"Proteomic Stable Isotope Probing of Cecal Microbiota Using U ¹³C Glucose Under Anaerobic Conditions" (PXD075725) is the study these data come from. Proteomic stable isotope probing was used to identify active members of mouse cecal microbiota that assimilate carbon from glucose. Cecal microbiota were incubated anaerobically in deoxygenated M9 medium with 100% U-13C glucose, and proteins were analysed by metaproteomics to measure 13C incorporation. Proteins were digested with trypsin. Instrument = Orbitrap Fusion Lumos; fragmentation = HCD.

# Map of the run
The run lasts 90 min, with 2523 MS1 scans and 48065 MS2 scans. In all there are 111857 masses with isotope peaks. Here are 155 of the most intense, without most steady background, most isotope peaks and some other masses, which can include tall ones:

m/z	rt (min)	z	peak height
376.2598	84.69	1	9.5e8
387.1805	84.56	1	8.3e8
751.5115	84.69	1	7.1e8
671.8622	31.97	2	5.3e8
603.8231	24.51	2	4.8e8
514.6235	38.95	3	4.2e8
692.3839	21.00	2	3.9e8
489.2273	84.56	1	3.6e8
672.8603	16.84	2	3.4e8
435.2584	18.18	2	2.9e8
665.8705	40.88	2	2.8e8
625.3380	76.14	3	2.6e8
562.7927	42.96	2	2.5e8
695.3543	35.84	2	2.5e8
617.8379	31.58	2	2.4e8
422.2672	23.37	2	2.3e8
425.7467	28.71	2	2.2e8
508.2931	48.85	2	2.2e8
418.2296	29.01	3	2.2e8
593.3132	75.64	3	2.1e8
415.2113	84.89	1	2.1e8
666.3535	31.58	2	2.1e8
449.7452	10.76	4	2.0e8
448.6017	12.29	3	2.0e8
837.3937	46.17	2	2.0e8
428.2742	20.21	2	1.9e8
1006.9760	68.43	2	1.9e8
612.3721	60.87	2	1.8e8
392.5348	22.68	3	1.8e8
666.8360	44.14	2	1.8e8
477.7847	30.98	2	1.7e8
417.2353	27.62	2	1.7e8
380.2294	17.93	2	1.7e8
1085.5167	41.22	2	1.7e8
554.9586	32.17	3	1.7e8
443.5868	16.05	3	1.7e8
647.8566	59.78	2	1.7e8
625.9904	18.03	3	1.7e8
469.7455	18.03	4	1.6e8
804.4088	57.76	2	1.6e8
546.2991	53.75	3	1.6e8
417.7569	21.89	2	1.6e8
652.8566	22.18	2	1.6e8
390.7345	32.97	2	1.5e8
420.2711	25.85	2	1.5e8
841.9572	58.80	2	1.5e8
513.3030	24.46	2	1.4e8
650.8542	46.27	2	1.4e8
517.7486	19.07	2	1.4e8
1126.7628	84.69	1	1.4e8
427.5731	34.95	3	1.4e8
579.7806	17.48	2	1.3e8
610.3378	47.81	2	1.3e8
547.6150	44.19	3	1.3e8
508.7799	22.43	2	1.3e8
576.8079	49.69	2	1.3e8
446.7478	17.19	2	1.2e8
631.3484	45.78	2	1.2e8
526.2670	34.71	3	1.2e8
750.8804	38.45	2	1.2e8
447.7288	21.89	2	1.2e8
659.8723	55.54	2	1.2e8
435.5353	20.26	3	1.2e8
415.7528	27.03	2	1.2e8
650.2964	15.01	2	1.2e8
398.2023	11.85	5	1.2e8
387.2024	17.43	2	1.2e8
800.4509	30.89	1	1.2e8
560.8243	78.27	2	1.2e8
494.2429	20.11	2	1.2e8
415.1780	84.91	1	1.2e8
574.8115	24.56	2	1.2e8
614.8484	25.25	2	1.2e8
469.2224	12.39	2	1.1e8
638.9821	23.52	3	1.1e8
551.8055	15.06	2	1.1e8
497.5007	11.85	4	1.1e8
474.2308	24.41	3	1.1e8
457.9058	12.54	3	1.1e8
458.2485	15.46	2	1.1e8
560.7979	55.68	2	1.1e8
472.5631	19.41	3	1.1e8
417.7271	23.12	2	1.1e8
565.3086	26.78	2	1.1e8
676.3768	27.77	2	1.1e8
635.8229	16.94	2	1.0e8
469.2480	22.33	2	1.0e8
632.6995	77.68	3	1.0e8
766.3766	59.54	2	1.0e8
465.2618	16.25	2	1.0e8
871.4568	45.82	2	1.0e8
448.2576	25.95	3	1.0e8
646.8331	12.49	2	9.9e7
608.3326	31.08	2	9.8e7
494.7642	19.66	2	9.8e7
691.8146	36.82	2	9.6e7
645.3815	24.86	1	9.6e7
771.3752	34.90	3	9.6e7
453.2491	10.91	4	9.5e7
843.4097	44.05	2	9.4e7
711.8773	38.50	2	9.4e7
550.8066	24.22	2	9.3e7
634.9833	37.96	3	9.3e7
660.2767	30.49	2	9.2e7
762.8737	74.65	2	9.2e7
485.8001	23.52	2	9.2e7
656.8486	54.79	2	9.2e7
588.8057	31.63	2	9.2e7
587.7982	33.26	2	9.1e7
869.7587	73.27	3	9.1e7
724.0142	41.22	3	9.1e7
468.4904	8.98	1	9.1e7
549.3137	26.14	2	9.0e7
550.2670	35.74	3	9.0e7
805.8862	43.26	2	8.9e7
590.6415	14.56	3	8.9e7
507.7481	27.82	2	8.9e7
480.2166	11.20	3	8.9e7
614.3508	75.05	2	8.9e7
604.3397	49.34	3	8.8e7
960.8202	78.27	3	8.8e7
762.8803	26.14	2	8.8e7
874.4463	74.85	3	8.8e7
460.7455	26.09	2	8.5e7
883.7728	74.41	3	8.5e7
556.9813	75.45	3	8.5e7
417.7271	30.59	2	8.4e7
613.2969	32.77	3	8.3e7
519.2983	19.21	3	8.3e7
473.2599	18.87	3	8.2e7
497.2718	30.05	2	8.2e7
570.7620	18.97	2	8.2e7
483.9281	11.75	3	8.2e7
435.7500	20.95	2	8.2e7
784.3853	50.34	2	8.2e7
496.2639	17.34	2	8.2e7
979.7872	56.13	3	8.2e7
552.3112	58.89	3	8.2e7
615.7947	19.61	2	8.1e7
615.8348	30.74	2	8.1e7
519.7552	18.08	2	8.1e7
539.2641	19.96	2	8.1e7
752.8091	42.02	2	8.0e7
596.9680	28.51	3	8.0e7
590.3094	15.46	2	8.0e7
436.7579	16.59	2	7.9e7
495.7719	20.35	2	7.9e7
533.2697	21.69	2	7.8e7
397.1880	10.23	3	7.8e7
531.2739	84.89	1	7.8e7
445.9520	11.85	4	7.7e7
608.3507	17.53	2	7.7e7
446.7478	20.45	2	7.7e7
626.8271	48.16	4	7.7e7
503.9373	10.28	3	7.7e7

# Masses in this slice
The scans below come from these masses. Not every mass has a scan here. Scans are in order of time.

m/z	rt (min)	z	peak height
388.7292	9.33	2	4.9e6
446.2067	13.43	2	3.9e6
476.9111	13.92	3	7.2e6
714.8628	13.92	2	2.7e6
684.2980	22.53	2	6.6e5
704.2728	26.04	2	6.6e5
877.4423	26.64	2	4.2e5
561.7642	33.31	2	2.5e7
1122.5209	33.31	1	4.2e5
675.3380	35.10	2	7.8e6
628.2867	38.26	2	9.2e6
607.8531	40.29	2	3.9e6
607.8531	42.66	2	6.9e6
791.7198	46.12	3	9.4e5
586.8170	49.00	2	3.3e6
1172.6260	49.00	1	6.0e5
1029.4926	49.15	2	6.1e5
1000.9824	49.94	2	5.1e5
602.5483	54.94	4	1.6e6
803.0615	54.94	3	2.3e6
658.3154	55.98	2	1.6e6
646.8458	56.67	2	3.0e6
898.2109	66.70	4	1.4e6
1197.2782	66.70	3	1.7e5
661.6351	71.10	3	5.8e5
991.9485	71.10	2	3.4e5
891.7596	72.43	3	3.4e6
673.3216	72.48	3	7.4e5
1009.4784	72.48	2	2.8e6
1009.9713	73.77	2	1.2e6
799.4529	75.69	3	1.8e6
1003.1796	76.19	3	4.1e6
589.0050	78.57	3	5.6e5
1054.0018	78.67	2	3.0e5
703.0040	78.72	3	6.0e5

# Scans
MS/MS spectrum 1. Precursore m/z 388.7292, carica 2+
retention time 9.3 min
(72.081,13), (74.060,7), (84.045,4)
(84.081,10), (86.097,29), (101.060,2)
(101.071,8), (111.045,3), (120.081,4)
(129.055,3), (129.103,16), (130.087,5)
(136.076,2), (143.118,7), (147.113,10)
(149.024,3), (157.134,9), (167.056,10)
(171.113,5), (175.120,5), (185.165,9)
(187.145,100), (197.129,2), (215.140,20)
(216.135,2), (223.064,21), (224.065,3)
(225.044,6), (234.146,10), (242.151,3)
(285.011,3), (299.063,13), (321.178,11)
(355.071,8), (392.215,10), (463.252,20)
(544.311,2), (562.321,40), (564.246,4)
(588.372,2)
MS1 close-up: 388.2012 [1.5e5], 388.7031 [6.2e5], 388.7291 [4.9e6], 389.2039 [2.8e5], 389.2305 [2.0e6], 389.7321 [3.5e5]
Fragment matches:
mz,ion
147.113,y1 +K
234.146,y2 +S
321.178,y3 +S
392.215,y4 +A
463.252,y5 +A
562.321,y6 +V
215.140,b2 +TL
129.103,y1-H2O
130.087,y1-NH3
216.135,y2-H2O
544.311,y6-H2O
197.129,b2-H2O
74.060,a1
187.145,a2
143.118,int. VA-CO
171.113,int. VA
242.151,int. VAA
72.081,imm(V)
84.081,imm(K-NH3)
86.097,imm(L/I)
Top candidate: TLVAASSK
Estimated confidence: near certain

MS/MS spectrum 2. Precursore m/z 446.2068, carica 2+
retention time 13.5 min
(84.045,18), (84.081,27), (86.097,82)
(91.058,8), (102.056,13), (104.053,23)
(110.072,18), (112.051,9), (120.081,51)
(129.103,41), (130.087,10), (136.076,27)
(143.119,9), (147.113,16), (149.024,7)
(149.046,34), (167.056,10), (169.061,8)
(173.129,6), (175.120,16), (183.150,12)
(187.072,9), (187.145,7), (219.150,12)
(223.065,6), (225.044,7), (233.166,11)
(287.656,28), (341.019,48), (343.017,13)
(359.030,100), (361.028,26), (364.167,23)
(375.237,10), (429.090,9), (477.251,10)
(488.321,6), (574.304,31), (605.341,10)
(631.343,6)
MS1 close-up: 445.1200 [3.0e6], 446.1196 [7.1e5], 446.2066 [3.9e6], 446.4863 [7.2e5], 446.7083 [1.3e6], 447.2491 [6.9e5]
Fragment matches:
mz,ion
147.113,y1 +K
364.167,y3 +GC[Carbamidomethyl]
477.251,y4 +I
574.304,y5 +P
287.656,y5++
187.072,b2 +EG
129.103,y1-H2O
130.087,y1-NH3
169.061,b2-H2O
102.056,a1
84.045,imm(E-H2O)
84.081,imm(K-NH3)
86.097,imm(L/I)
104.053,imm(M)
Top candidate: EGMPIGC[Carbamidomethyl]K
Estimated confidence: near certain

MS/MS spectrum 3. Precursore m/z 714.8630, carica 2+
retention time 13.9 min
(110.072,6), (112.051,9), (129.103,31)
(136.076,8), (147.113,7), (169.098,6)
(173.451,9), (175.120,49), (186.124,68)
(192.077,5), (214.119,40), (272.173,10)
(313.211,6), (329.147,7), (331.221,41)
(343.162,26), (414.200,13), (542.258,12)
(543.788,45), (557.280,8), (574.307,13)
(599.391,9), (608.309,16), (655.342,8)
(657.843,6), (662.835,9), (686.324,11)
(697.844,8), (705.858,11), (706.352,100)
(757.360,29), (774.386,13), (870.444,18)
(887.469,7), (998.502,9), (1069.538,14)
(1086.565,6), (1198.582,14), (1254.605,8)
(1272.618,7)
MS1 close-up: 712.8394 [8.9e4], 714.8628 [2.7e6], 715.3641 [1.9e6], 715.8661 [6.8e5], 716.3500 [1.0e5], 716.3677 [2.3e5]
Fragment matches:
mz,ion
175.120,y1 +R
331.221,y2 +R
574.307,y4 +NE
774.386,y6 +AE
887.469,y7 +I
1086.565,y9 +AQ
543.788,y9++
608.309,y10++ +E
657.843,y11++ +V
214.119,b2 +NV
343.162,b3 +E
414.200,b4 +A
542.258,b5 +Q
655.342,b6 +I
1254.605,b11
313.211,y2-H2O
557.280,y4-NH3
686.324,y5-NH3
757.360,y6-NH3
870.444,y7-NH3
998.502,y8-NH3
1069.538,y9-NH3
1198.582,y10-NH3
186.124,a2
705.858,precursor-H2O++
706.352,precursor-NH3++
329.147,int. EAQ
Top candidate: NVEAQIAENERR
Estimated confidence: near certain

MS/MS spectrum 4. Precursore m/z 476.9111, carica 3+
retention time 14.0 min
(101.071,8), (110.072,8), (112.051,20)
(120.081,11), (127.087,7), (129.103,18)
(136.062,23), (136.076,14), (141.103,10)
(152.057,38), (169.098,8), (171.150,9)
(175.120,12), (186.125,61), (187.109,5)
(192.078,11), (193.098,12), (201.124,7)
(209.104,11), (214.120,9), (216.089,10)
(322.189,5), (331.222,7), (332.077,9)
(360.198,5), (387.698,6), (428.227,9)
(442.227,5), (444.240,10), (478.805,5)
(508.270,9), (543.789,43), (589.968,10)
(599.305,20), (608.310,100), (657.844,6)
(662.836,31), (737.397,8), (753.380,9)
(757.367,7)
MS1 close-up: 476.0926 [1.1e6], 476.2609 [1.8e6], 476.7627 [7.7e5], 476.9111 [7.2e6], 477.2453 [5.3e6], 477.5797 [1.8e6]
Same neutral mass as scan 3, in a different charge state and at about the same time. Recurring here: that scan's b2, y1, y2, y9++, y10++ and y11++.
Fragment matches:
mz,ion
175.120,y1 +R
331.222,y2 +R
387.698,y6++
444.240,y7++ +I
508.270,y8++ +Q
543.789,y9++ +A
608.310,y10++ +E
657.844,y11++ +V
214.120,b2 +NV
757.367,y6-NH3
599.305,y10-H2O++
186.125,a2
101.071,imm(Q)
Top candidate: NVEAQIAENERR
Estimated confidence: near certain

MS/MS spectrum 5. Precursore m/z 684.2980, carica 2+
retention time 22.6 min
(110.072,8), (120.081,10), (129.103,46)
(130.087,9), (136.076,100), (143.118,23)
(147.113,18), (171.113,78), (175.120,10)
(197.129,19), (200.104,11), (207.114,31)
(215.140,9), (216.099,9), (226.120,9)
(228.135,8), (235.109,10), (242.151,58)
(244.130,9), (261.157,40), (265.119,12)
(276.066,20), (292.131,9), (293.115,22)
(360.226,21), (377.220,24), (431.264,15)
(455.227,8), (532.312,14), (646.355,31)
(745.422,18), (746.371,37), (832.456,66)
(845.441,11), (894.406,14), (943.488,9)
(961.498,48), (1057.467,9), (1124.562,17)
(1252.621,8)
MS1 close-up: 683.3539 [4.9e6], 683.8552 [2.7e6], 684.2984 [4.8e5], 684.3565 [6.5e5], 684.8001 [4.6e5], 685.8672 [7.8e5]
Fragment matches:
mz,ion
147.113,y1 +K
276.066,b2 +C[Carbamidomethyl]D
129.103,y1-H2O
130.087,y1-NH3
120.081,imm(F)
Top candidate: C[Carbamidomethyl]DINEEFAANGK
Estimated confidence: toss-up

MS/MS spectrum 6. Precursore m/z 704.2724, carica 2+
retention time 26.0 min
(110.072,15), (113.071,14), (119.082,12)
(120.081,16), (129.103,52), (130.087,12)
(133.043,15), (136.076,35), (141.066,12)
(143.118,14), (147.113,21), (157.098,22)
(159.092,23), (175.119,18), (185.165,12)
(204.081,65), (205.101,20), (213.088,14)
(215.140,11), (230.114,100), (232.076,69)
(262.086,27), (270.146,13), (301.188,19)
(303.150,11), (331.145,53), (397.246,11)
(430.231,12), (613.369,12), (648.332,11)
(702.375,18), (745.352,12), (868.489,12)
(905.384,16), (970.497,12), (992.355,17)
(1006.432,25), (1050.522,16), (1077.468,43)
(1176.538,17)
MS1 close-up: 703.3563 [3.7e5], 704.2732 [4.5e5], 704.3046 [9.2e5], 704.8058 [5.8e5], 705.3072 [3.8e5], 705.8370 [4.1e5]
Fragment matches:
mz,ion
230.114,y2 +PN
992.355,b8
213.088,y2-NH3
110.072,imm(H)
120.081,imm(F)
133.043,imm(C(cam))
159.092,imm(W)
Top candidate: FMAHC[Carbamidomethyl]GC[Carbamidomethyl]QWPN
Estimated confidence: toss-up

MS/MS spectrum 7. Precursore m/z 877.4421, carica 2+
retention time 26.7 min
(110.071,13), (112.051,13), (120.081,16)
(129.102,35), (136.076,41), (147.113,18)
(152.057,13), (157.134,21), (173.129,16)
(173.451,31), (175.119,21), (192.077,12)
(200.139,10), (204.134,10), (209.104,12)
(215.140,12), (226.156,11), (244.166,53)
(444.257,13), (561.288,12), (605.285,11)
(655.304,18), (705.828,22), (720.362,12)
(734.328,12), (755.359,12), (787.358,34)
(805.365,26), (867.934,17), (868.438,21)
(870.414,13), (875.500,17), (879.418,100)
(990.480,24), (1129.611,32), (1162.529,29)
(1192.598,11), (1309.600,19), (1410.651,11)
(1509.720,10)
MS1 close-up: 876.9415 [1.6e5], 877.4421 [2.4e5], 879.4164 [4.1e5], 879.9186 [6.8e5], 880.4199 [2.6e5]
Fragment matches: no ion series assigned
Top candidate: unidentified

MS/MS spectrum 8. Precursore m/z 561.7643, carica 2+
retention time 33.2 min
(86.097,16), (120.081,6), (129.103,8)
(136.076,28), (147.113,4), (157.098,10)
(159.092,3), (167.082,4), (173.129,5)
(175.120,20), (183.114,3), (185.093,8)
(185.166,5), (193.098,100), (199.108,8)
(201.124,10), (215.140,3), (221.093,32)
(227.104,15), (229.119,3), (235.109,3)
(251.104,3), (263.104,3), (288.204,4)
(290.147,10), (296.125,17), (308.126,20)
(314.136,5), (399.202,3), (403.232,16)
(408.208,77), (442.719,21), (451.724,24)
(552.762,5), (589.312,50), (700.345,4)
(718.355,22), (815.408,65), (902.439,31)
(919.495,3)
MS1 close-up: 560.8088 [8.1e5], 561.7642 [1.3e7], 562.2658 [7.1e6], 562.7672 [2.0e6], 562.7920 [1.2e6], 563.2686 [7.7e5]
Fragment matches:
mz,ion
175.120,y1 +R
290.147,y2 +D
403.232,y3 +I
589.312,y4 +W
718.355,y5 +E
815.408,y6 +P
408.208,y6++
902.439,y7 +S
451.724,y7++
221.093,b2 +GY
308.126,b3 +S
700.345,y5-H2O
399.202,y6-H2O++
442.719,y7-H2O++
193.098,a2
552.762,precursor-H2O++
157.098,int. SP-CO
167.082,int. SP-H2O
185.093,int. SP
199.108,int. PE-CO
201.124,int. ID-CO
227.104,int. PE
229.119,int. ID
251.104,int. YS
296.125,int. SPE-H2O
314.136,int. SPE
86.097,imm(L/I)
136.076,imm(Y)
159.092,imm(W)
Top candidate: GYSPEWIDR
Estimated confidence: near certain

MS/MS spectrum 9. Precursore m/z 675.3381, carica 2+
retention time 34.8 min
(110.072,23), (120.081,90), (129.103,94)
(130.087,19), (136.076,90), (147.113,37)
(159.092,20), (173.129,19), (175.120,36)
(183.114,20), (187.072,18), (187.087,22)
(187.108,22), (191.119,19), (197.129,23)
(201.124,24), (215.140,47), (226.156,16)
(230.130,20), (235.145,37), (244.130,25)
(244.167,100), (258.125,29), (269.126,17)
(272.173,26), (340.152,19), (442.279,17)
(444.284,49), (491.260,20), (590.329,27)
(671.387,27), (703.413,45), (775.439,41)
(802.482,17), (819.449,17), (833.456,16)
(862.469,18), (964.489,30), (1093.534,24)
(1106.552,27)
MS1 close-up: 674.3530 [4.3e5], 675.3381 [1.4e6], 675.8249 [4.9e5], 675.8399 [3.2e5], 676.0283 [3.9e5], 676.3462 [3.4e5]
Fragment matches:
mz,ion
147.113,y1 +K
244.167,y2 +P
444.284,y4 +SI
833.456,y8
1106.552,y11 +SDA
244.130,b3 +SGV
129.103,y1-H2O
130.087,y1-NH3
226.156,y2-H2O
120.081,imm(F)
Top candidate: SGVSDANGAFSIPK
Estimated confidence: very likely

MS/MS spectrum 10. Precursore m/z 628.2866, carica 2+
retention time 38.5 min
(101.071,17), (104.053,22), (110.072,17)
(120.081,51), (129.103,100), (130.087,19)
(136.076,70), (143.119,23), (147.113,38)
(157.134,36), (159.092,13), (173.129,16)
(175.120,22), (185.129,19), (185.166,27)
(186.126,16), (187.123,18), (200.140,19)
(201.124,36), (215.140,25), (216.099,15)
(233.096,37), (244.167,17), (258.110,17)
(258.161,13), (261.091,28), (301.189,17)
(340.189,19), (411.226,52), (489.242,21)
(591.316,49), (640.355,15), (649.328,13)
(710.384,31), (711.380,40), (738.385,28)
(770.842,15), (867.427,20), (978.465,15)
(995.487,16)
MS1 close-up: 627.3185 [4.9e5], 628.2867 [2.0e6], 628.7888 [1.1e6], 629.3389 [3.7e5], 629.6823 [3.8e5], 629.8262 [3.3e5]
Fragment matches:
mz,ion
147.113,y1 +K
591.316,y5
738.385,y6 +F
867.427,y7 +E
995.487,y8 +Q
261.091,b2 +ME
129.103,y1-H2O
130.087,y1-NH3
978.465,y8-NH3
489.242,y8-H2O++
233.096,a2
101.071,imm(Q)
104.053,imm(M)
120.081,imm(F)
Top candidate: MEQEFPEAFK
Estimated confidence: near certain

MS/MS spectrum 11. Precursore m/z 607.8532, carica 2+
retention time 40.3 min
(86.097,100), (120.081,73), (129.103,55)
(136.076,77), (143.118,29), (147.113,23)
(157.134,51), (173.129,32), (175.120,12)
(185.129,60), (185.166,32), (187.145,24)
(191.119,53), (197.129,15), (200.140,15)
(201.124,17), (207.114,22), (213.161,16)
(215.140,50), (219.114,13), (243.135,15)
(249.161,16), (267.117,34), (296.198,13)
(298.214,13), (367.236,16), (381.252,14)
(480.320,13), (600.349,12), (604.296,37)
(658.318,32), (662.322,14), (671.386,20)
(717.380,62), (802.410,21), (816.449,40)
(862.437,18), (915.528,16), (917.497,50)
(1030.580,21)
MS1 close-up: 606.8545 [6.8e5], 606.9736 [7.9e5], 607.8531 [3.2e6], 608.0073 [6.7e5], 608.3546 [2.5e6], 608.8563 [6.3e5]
Fragment matches:
mz,ion
147.113,y1 +K
604.296,y5
717.380,y6 +I
816.449,y7 +V
917.497,y8 +T
1030.580,y9 +L
185.129,b2 +LA
298.214,b3 +L
129.103,y1-H2O
381.252,b4-H2O
480.320,b5-H2O
157.134,a2
86.097,imm(L/I)
Top candidate: LALTVIAQEEK
Estimated confidence: near certain

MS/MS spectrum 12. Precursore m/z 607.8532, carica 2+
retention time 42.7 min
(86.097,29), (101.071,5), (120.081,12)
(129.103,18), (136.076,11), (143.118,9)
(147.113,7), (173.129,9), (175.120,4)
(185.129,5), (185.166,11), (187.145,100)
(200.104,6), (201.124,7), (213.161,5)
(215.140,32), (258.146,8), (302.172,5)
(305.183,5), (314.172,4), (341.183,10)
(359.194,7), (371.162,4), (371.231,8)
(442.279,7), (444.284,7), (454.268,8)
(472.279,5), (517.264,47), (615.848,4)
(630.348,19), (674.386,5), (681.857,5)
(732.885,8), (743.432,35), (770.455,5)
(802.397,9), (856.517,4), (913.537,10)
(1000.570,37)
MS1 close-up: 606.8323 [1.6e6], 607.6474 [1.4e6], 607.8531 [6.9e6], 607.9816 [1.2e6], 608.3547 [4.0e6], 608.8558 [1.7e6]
Fragment matches:
mz,ion
147.113,y1 +K
305.183,y3 +SA
517.264,y5 +PD
630.348,y6 +I
743.432,y7 +I
856.517,y8 +I
913.537,y9 +G
1000.570,y10 +S
215.140,b2 +TL
302.172,b3 +S
359.194,b4 +G
472.279,b5 +I
129.103,y1-H2O
201.124,y2-NH3
341.183,b4-H2O
454.268,b5-H2O
187.145,a2
444.284,a5
258.146,int. LSG
371.231,int. LSGI
86.097,imm(L/I)
Top candidate: TLSGIIIPDSAK
Estimated confidence: near certain

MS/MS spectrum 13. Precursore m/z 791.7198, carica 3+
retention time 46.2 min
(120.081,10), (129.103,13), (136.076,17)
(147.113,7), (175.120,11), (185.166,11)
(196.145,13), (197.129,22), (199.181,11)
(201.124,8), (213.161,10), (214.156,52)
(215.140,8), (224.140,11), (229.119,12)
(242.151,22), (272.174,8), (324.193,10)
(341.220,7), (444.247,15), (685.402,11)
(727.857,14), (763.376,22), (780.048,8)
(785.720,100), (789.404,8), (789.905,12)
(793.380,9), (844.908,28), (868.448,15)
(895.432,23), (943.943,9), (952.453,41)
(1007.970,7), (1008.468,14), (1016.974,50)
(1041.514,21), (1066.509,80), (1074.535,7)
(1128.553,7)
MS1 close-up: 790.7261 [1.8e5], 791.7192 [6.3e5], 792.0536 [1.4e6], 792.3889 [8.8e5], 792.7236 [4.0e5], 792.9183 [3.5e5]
Fragment matches:
mz,ion
175.120,y1 +R
272.174,y2 +P
685.402,y6
727.857,y12++
763.376,y13++ +A
844.908,y14++ +Y
895.432,y15++ +T
952.453,y16++ +N
1016.974,y17++ +E
1066.509,y18++ +V
242.151,b2 +QI
341.220,b3 +V
943.943,y16-NH3++
1007.970,y17-H2O++
1008.468,y17-NH3++
224.140,b2-H2O
324.193,b3-NH3
214.156,a2
785.720,precursor-H2O+++
185.166,int. IV-CO
201.124,int. VE-CO
213.161,int. IV
229.119,int. VE
136.076,imm(Y)
Top candidate: QIVENTYAYYRDGDNSVLPR
Estimated confidence: near certain

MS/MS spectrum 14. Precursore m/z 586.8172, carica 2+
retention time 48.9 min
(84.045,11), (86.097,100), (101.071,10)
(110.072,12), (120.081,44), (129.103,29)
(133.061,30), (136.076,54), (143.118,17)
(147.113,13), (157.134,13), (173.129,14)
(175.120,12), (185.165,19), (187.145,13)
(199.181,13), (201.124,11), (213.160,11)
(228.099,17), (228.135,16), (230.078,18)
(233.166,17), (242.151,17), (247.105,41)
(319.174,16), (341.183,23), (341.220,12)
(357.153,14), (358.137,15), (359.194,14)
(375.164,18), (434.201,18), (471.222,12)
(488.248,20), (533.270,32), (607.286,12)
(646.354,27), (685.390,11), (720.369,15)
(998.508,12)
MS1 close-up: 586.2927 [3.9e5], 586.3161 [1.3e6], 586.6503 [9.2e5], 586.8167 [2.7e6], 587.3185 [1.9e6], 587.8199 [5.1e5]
Fragment matches:
mz,ion
133.061,y1 +N
247.105,y2 +N
375.164,y3 +Q
488.248,y4 +L
359.194,b4
685.390,b7 +VQV
230.078,y2-NH3
357.153,y3-H2O
358.137,y3-NH3
471.222,y4-NH3
228.099,b3-H2O
341.183,b4-H2O
341.220,int. IVQ
84.045,imm(Q-NH3)
86.097,imm(L/I)
101.071,imm(Q)
Top candidate: ASSIVQVLQNN
Estimated confidence: near certain

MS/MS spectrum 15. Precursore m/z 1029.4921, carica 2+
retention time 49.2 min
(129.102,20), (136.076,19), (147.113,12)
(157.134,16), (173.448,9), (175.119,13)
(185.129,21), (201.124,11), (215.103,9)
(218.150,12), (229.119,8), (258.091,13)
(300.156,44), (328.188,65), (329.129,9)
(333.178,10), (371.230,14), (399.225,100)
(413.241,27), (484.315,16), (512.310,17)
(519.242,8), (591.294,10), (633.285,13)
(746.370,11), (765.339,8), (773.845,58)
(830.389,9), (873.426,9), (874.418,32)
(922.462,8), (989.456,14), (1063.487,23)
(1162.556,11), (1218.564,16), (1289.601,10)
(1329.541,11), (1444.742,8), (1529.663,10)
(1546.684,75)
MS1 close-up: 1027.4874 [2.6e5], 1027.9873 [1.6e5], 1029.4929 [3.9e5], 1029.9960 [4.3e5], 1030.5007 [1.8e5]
Fragment matches:
mz,ion
147.113,y1 +K
218.150,y2 +A
333.178,y3 +D
519.242,y5 +GE
633.285,y6 +N
746.370,y7 +L
989.456,y9 +NE
1218.564,y11 +TQ
1289.601,y12 +A
1546.684,y14 +PC[Carbamidomethyl]
773.845,y14++
830.389,y15++ +L
215.103,b2 +VD
328.188,b3 +I
399.225,b4 +A
512.310,b5 +L
129.102,y1-H2O
201.124,y2-NH3
1529.663,y14-NH3
765.339,y14-NH3++
371.230,a4
484.315,a5
157.134,int. IA-CO
185.129,int. IA
229.119,int. DI
258.091,int. PC[Carbamidomethyl]
300.156,int. DIA
329.129,int. PC[Carbamidomethyl]A
413.241,int. DIAL
Top candidate: VDIALPC[Carbamidomethyl]ATQNELNGEDAK
Estimated confidence: near certain

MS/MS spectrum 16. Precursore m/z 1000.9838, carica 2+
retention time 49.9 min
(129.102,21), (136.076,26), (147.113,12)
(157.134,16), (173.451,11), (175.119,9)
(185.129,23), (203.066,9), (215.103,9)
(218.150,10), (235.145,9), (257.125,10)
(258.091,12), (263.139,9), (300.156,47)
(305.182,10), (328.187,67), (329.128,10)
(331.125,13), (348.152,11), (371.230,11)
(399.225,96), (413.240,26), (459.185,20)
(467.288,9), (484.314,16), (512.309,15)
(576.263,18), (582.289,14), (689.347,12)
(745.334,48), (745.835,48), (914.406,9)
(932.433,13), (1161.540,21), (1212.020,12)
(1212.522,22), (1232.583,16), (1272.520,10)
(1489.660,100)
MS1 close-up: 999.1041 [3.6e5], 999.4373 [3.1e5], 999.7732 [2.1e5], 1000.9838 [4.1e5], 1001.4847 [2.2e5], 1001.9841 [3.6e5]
Against scan 15, the neutral mass is about 57.02 Da lighter. The peaks in common include scan 15's b2, b3, b4, b5, y1 and y2. Shifted by that mass, divided by the ion's charge: that scan's y14 to 1489.660, y14++ to 745.334.
Fragment matches:
mz,ion
147.113,y1 +K
218.150,y2 +A
1489.660,y14
745.334,y14++
215.103,b2 +VD
328.187,b3 +I
399.225,b4 +A
512.309,b5 +L
129.102,y1-H2O
371.230,a4
484.314,a5
157.134,int. IA-CO
185.129,int. IA
300.156,int. DIA
413.240,int. DIAL
745.835,y14++ M+1
Top candidate: VDIALPCATQNELNGEDAK
Estimated confidence: very likely

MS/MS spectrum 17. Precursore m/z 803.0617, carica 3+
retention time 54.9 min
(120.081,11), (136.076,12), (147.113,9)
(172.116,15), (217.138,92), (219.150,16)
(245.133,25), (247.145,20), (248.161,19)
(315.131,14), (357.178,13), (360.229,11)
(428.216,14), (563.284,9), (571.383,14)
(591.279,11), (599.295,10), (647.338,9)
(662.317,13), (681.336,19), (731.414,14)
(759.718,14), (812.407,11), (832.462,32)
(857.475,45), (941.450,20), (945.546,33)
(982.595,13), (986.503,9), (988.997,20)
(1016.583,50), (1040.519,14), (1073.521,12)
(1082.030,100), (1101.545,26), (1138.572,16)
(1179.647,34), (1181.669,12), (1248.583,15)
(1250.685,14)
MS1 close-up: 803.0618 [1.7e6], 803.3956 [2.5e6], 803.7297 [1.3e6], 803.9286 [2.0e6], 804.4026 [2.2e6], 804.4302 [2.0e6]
Fragment matches:
mz,ion
599.295,y4
812.407,y6 +NV
941.450,y7 +E
1040.519,y8 +V
988.997,y16++
1082.030,y18++ +GE
1138.572,y19++ +L
245.133,b2 +ML
681.336,y5-NH3
1073.521,y18-NH3++
217.138,a2
120.081,imm(F)
136.076,imm(Y)
Top candidate: MLGESNELHDKLVENVNYFR
Estimated confidence: very likely
Probable second peptide in the scan: LGGEAYALTC[Carbamidomethyl]PLITK, 2+, precursor 803.93. Ions: y1 147.113, y2 248.161, b4 357.178, b5 428.216, y5 571.383, b6 591.279, b7 662.317, y6 731.414, y7 832.462, y8 945.546, y9 1016.583, y10 1179.647, y11 1250.685

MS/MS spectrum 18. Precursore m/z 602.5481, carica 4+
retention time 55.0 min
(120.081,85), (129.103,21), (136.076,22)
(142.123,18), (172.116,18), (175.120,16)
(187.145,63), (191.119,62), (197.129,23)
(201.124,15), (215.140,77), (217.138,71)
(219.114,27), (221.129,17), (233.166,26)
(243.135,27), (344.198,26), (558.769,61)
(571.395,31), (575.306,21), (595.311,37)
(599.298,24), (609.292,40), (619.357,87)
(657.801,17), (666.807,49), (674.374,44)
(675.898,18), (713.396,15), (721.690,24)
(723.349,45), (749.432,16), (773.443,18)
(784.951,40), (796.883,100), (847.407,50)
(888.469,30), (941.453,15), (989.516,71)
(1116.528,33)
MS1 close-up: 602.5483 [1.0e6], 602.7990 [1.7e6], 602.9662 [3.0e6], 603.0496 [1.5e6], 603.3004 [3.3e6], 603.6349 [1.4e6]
Fragment matches:
mz,ion
175.120,y1 +R
599.298,y4 +NYF
941.453,y7 +ENV
888.469,y14++
721.690,y18+++
217.138,a2
120.081,imm(F)
136.076,imm(Y)
Top candidate: MLGESNELHDKLVENVNYFR
Estimated confidence: very likely

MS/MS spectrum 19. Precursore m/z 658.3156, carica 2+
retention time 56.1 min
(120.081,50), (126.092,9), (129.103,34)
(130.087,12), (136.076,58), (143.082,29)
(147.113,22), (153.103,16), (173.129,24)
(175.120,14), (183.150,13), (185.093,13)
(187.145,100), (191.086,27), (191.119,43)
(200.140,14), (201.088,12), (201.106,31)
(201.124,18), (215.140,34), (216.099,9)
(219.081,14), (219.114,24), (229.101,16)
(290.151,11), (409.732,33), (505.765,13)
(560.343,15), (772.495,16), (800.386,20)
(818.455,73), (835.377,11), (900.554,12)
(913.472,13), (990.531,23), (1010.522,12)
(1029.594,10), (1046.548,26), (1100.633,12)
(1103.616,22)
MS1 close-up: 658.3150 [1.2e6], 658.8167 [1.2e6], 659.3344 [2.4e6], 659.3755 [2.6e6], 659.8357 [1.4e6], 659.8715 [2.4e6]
Fragment matches:
mz,ion
147.113,y1 +K
800.386,y6
913.472,y7 +L
1010.522,y8 +P
505.765,y8++
219.081,b2 +SM
129.103,y1-H2O
130.087,y1-NH3
191.086,a2
120.081,imm(F)
136.076,imm(Y)
Top candidate: SMSPLYEDFVK
Estimated confidence: near certain

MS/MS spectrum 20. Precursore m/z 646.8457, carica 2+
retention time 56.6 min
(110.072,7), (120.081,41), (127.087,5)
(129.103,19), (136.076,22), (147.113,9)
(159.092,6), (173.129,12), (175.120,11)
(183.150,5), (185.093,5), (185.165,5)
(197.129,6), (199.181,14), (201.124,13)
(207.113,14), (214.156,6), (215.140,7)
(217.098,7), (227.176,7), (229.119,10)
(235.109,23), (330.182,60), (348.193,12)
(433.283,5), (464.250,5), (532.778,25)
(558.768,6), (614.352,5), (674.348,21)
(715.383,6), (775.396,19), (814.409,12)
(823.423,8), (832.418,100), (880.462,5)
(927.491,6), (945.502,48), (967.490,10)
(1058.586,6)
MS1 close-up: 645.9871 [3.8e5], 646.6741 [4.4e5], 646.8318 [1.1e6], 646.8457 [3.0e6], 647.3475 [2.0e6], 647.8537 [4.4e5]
Fragment matches:
mz,ion
175.120,y1 +R
674.348,y6
775.396,y7 +T
832.418,y8 +G
945.502,y9 +L
1058.586,y10 +I
235.109,b2 +FS
348.193,b3 +I
814.409,y8-H2O
927.491,y9-H2O
464.250,y9-H2O++
217.098,b2-H2O
330.182,b3-H2O
207.113,a2
173.129,int. SI-CO
199.181,int. IL-CO
201.124,int. SI
227.176,int. IL
120.081,imm(F)
Top candidate: FSILGTGEELAR
Estimated confidence: near certain

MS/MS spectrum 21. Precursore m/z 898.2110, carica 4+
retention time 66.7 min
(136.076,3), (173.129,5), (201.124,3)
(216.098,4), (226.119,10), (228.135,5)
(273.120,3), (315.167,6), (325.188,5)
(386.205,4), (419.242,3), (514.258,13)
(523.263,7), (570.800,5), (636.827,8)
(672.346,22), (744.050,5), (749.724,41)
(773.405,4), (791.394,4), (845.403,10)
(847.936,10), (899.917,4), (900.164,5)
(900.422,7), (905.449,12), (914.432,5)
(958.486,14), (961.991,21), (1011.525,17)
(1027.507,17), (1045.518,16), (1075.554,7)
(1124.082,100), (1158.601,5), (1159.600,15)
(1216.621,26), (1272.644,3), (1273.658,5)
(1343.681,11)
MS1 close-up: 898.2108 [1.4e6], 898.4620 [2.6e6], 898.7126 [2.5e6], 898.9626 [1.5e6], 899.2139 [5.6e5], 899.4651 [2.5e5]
Fragment matches:
mz,ion
419.242,y3 +PFR
791.394,y13++
847.936,y14++ +L
905.449,y15++ +D
961.991,y16++ +I
1011.525,y17++ +V
1075.554,y18++ +Q
1124.082,y19++ +P
749.724,y19+++
1159.600,y20++ +A
773.405,y20+++
1216.621,y21++ +N
216.098,b2 +TN
273.120,b3 +G
386.205,b4 +I
315.167,b6++ +KD
845.403,b8 +SE
958.486,b9 +I
1045.518,b10 +S
523.263,b10++
1158.601,b11 +I
1272.644,b12 +N
636.827,b12++
1343.681,b13 +A
672.346,b13++
1027.507,b10-H2O
514.258,b10-H2O++
570.800,b11-H2O++
173.129,int. IS-CO
201.124,int. IS
226.119,int. PQ
228.135,int. IN
325.188,int. PQV
136.076,imm(Y)
1273.658,b12 M+1
Top candidate: TNGIKDSEISINAPQVIDLQADRYNSQSIPFR
Estimated confidence: near certain

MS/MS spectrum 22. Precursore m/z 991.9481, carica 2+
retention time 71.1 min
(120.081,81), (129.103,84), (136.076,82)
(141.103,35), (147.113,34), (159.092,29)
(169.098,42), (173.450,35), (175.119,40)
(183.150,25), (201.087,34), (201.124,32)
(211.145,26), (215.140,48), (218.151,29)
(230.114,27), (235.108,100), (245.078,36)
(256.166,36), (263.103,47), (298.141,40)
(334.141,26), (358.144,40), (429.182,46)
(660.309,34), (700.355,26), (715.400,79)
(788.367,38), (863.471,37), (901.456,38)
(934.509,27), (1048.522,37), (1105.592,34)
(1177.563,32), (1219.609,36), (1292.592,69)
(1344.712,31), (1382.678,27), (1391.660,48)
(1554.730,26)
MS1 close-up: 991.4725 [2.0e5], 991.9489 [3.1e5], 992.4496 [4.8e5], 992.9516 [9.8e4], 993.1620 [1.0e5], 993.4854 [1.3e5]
Fragment matches:
mz,ion
175.119,y1 +R
660.309,y5
788.367,y6 +Q
901.456,y7 +L
1048.522,y8 +F
1177.563,y9 +E
1292.592,y10 +D
1391.660,y11 +V
1554.730,y12 +Y
169.098,b2 +AP
429.182,b4 +ME
141.103,a2
358.144,int. PME
120.081,imm(F)
136.076,imm(Y)
Top candidate: APMEYVDEFLQNQENR
Estimated confidence: near certain

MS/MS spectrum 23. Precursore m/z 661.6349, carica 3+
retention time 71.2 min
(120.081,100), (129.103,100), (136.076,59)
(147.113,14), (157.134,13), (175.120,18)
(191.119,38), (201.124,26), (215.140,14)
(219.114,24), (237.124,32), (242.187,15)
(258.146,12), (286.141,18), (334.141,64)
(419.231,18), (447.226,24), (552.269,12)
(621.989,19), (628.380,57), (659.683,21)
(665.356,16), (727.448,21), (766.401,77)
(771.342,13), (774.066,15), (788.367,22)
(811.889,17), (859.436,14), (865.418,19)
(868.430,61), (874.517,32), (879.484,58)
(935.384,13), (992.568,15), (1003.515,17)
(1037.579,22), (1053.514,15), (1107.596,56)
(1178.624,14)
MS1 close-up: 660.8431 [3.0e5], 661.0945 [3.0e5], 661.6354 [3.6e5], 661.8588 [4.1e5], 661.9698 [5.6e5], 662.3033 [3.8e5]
Fragment matches:
mz,ion
175.120,y1 +R
788.367,y6
935.384,b8
771.342,y6-NH3
120.081,imm(F)
136.076,imm(Y)
Top candidate: APMEYVDEFLQNQENR
Estimated confidence: toss-up

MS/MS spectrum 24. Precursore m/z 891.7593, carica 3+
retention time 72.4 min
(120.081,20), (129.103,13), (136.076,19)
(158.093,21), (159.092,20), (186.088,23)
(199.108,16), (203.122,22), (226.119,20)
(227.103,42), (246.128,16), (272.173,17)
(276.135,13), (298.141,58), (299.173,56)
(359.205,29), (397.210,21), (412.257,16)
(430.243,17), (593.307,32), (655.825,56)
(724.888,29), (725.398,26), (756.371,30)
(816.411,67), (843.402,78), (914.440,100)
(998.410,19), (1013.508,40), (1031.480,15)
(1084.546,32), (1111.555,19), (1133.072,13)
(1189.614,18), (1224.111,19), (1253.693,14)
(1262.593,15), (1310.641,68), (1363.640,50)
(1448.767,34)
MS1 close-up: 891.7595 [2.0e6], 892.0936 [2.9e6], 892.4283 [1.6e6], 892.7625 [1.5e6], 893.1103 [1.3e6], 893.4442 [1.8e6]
Fragment matches:
mz,ion
272.173,y2 +PR
359.205,y3 +S
430.243,y4 +A
593.307,y5 +Y
756.371,y6 +Y
843.402,y7 +S
914.440,y8 +A
1013.508,y9 +V
1084.546,y10 +A
1310.641,y12 +PE
655.825,y12++
276.135,b3 +FGA
1262.593,b11
1363.640,b12 +T
158.093,y1-NH3
199.108,int. TP
227.103,int. PE
298.141,int. PEA
397.210,int. PEAV
120.081,imm(F)
136.076,imm(Y)
159.092,imm(W)
Top candidate: FGAWMDKPESLTPEAVASYYASPR
Estimated confidence: near certain

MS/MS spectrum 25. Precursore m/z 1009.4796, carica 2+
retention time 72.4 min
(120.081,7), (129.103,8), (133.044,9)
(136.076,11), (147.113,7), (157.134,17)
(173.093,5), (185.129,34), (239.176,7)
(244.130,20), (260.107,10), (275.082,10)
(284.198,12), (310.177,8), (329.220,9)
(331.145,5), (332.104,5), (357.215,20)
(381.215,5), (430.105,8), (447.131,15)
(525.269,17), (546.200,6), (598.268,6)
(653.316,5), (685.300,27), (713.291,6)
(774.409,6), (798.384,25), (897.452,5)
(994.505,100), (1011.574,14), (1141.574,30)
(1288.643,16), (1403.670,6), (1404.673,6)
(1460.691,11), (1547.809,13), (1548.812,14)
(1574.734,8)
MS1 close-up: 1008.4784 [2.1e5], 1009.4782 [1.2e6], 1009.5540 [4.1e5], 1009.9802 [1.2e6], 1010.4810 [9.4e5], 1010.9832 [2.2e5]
Fragment matches:
mz,ion
147.113,y1 +K
310.177,y2 +Y
381.215,y3 +A
525.269,y5 +GS
685.300,y6 +C[Carbamidomethyl]
798.384,y7 +L
897.452,y8 +V
994.505,y9 +P
1141.574,y10 +F
1288.643,y11 +F
1403.670,y12 +D
1460.691,y13 +G
1574.734,y14 +N
185.129,b2 +IA
284.198,b3 +V
129.103,y1-H2O
598.268,b6-NH3
713.291,b7-NH3
157.134,a2
260.107,int. VC[Carbamidomethyl]
275.082,int. C[Carbamidomethyl]N
331.145,int. AVC[Carbamidomethyl]
332.104,int. C[Carbamidomethyl]NG
447.131,int. C[Carbamidomethyl]NGD
120.081,imm(F)
133.044,imm(C(cam))
136.076,imm(Y)
1404.673,y12 M+1
Top candidate: IAVC[Carbamidomethyl]NGDFFPVLC[Carbamidomethyl]GSAYK
Estimated confidence: near certain

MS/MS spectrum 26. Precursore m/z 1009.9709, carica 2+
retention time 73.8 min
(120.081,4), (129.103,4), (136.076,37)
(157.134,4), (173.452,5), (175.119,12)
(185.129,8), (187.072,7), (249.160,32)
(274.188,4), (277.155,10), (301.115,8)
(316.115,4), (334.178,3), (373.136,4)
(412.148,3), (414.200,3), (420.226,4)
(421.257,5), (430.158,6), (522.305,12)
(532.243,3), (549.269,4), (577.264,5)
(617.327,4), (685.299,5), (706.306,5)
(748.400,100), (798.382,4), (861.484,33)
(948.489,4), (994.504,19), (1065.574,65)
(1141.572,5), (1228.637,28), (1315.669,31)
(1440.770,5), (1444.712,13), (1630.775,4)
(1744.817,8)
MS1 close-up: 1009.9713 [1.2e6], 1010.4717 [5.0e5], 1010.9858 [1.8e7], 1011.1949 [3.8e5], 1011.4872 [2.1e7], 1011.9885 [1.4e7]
Against scan 25, the neutral mass is about 0.98 Da heavier. Shared peaks include scan 25's b2, y6, y7, y9 and y10.
Fragment matches:
mz,ion
685.299,y6
798.382,y7 +L
994.504,y9 +PV
1141.572,y10 +F
185.129,b2 +IA
129.103,y1-H2O
157.134,a2
120.081,imm(F)
136.076,imm(Y)
Top candidate: IAVC[Carbamidomethyl]N[Deamidated]GDFFPVLC[Carbamidomethyl]GSAYK
Estimated confidence: very likely

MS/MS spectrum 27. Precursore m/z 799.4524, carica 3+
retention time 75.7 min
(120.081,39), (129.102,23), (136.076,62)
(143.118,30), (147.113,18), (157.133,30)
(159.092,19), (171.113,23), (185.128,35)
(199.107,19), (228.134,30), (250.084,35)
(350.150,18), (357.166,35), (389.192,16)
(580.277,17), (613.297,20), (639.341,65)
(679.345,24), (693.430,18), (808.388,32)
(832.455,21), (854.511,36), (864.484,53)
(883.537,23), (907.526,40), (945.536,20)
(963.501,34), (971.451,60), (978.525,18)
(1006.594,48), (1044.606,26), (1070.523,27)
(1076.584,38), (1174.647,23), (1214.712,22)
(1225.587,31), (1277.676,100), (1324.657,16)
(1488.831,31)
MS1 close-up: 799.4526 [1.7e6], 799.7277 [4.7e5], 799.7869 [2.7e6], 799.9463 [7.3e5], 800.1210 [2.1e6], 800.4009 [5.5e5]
Fragment matches:
mz,ion
147.113,y1 +K
864.484,y8
978.525,y9 +N
1277.676,y12 +PTT
639.341,y12++
171.113,b2 +VA
907.526,b10
1006.594,b11 +V
129.102,y1-H2O
143.118,a2
120.081,imm(F)
Top candidate: VAEPIGVVAAVIPTTNPTSTAIFK
Estimated confidence: very likely

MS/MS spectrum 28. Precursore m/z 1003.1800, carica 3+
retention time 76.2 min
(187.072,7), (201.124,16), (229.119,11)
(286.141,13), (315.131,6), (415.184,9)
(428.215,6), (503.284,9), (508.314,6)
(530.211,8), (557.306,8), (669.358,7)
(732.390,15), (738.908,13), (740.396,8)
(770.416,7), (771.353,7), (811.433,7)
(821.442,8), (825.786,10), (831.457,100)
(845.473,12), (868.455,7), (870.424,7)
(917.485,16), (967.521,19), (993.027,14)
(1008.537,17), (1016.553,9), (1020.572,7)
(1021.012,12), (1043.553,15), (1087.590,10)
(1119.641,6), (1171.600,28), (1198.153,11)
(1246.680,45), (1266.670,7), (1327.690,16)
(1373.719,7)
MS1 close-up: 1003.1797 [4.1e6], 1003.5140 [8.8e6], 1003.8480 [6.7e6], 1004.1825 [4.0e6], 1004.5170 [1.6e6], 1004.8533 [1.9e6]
Fragment matches:
mz,ion
503.284,y5
732.390,y7 +TQ
845.473,y8 +L
1008.537,y9 +Y
1171.600,y10 +Y
1327.690,y12 +GV
1021.012,y19++
315.131,b3 +ANE
428.215,b4 +L
669.358,b7 +LGA
740.396,b8 +A
811.433,b9 +A
868.455,b10 +G
967.521,b11 +V
201.124,y2-NH3
286.141,int. GEV
415.184,int. PETS
530.211,int. PETSD
Top candidate: ANELLGAAAGVPETSDALGVYYLTQGEVAK
Estimated confidence: very likely

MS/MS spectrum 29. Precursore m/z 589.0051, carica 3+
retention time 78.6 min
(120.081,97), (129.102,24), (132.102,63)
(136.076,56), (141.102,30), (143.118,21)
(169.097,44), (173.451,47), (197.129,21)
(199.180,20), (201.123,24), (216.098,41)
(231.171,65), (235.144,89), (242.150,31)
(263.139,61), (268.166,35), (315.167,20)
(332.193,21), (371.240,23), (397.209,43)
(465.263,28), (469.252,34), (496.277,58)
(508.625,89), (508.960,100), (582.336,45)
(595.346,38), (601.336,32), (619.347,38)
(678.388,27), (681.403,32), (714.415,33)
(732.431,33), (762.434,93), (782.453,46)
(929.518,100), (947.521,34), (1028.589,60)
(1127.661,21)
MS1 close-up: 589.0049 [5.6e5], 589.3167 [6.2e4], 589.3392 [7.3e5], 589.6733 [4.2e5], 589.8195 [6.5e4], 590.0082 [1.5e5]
Fragment matches:
mz,ion
332.193,y4
469.252,y5 +H
582.336,y6 +L
681.403,y7 +V
782.453,y8 +T
929.518,y9 +F
465.263,y9++
1028.589,y10 +V
1127.661,y11 +V
678.388,y13++ +VE
762.434,y15++ +PA
508.625,y15+++
242.150,b3 +AGL
129.102,y1-H2O
315.167,y4-NH3
268.166,int. GLP
397.209,int. PAVE
496.277,int. PAVEV
595.346,int. PAVEVV
120.081,imm(F)
508.960,y15+++ M+1
Top candidate: AGLPAVEVVFTVLHAGGK
Estimated confidence: very likely

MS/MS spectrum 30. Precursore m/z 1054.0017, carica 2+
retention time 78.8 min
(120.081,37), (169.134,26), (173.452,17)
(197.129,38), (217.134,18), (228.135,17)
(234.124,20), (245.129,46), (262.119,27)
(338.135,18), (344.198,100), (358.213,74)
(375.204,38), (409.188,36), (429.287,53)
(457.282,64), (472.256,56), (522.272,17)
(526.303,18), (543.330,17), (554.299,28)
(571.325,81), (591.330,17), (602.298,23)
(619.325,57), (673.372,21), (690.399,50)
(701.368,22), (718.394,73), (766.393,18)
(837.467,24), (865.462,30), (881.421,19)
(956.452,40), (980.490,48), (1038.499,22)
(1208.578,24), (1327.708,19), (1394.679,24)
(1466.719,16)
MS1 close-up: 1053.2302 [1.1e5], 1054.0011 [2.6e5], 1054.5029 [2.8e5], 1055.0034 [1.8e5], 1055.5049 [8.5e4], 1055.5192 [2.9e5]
Fragment matches:
mz,ion
1208.578,y12
1394.679,y14 +SV
571.325,y6-NH3
701.368,y7-H2O
881.421,b9-H2O
Top candidate: MPDLNAASVEAAMSMIAGTAR
Estimated confidence: toss-up

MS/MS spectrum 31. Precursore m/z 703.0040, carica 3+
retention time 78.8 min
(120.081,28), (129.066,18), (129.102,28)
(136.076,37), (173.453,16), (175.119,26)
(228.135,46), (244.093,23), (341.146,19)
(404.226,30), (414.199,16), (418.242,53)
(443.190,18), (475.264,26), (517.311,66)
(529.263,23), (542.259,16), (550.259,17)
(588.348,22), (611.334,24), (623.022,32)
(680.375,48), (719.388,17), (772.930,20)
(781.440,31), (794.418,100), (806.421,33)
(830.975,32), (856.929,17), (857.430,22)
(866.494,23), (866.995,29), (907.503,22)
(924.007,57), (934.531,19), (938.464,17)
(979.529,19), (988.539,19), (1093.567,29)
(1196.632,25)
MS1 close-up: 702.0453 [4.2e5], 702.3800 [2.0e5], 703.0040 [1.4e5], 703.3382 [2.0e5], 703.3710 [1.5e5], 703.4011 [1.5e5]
Fragment matches:
mz,ion
175.119,y1 +R
404.226,y4 +GTA
475.264,y5 +A
588.348,y6 +I
719.388,y7 +M
806.421,y8 +S
Top candidate: MPDLNAASVEAAMSMIAGTAR
Estimated confidence: very likely

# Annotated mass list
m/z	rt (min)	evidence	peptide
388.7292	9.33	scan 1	TLVAASSK
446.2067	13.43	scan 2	EGMPIGC[Carbamidomethyl]K
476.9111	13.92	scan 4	NVEAQIAENERR
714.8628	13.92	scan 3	NVEAQIAENERR
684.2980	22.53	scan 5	C[Carbamidomethyl]DINEEFAANGK (only a guess)
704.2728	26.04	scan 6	FMAHC[Carbamidomethyl]GC[Carbamidomethyl]QWPN (uncertain)
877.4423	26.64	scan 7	no label
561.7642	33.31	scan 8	GYSPEWIDR
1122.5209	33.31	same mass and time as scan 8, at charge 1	GYSPEWIDR
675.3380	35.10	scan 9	SGVSDANGAFSIPK
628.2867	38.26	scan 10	MEQEFPEAFK
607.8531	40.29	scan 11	LALTVIAQEEK
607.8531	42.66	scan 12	TLSGIIIPDSAK
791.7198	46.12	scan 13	QIVENTYAYYRDGDNSVLPR
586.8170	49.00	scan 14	ASSIVQVLQNN
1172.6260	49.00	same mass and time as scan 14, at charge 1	ASSIVQVLQNN
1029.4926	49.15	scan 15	VDIALPC[Carbamidomethyl]ATQNELNGEDAK
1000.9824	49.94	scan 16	VDIALPCATQNELNGEDAK
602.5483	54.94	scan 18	MLGESNELHDKLVENVNYFR
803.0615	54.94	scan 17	MLGESNELHDKLVENVNYFR
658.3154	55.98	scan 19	SMSPLYEDFVK
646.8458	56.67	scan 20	FSILGTGEELAR
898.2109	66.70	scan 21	TNGIKDSEISINAPQVIDLQADRYNSQSIPFR
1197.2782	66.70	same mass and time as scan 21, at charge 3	TNGIKDSEISINAPQVIDLQADRYNSQSIPFR
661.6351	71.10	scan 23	APMEYVDEFLQNQENR (uncertain)
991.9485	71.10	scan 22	APMEYVDEFLQNQENR
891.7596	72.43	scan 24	FGAWMDKPESLTPEAVASYYASPR
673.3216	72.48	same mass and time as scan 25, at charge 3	IAVC[Carbamidomethyl]NGDFFPVLC[Carbamidomethyl]GSAYK
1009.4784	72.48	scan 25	IAVC[Carbamidomethyl]NGDFFPVLC[Carbamidomethyl]GSAYK
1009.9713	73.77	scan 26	IAVC[Carbamidomethyl]N[Deamidated]GDFFPVLC[Carbamidomethyl]GSAYK
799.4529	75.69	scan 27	VAEPIGVVAAVIPTTNPTSTAIFK
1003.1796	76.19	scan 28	ANELLGAAAGVPETSDALGVYYLTQGEVAK
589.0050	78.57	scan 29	AGLPAVEVVFTVLHAGGK
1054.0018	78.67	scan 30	MPDLNAASVEAAMSMIAGTAR (uncertain)
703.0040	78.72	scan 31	MPDLNAASVEAAMSMIAGTAR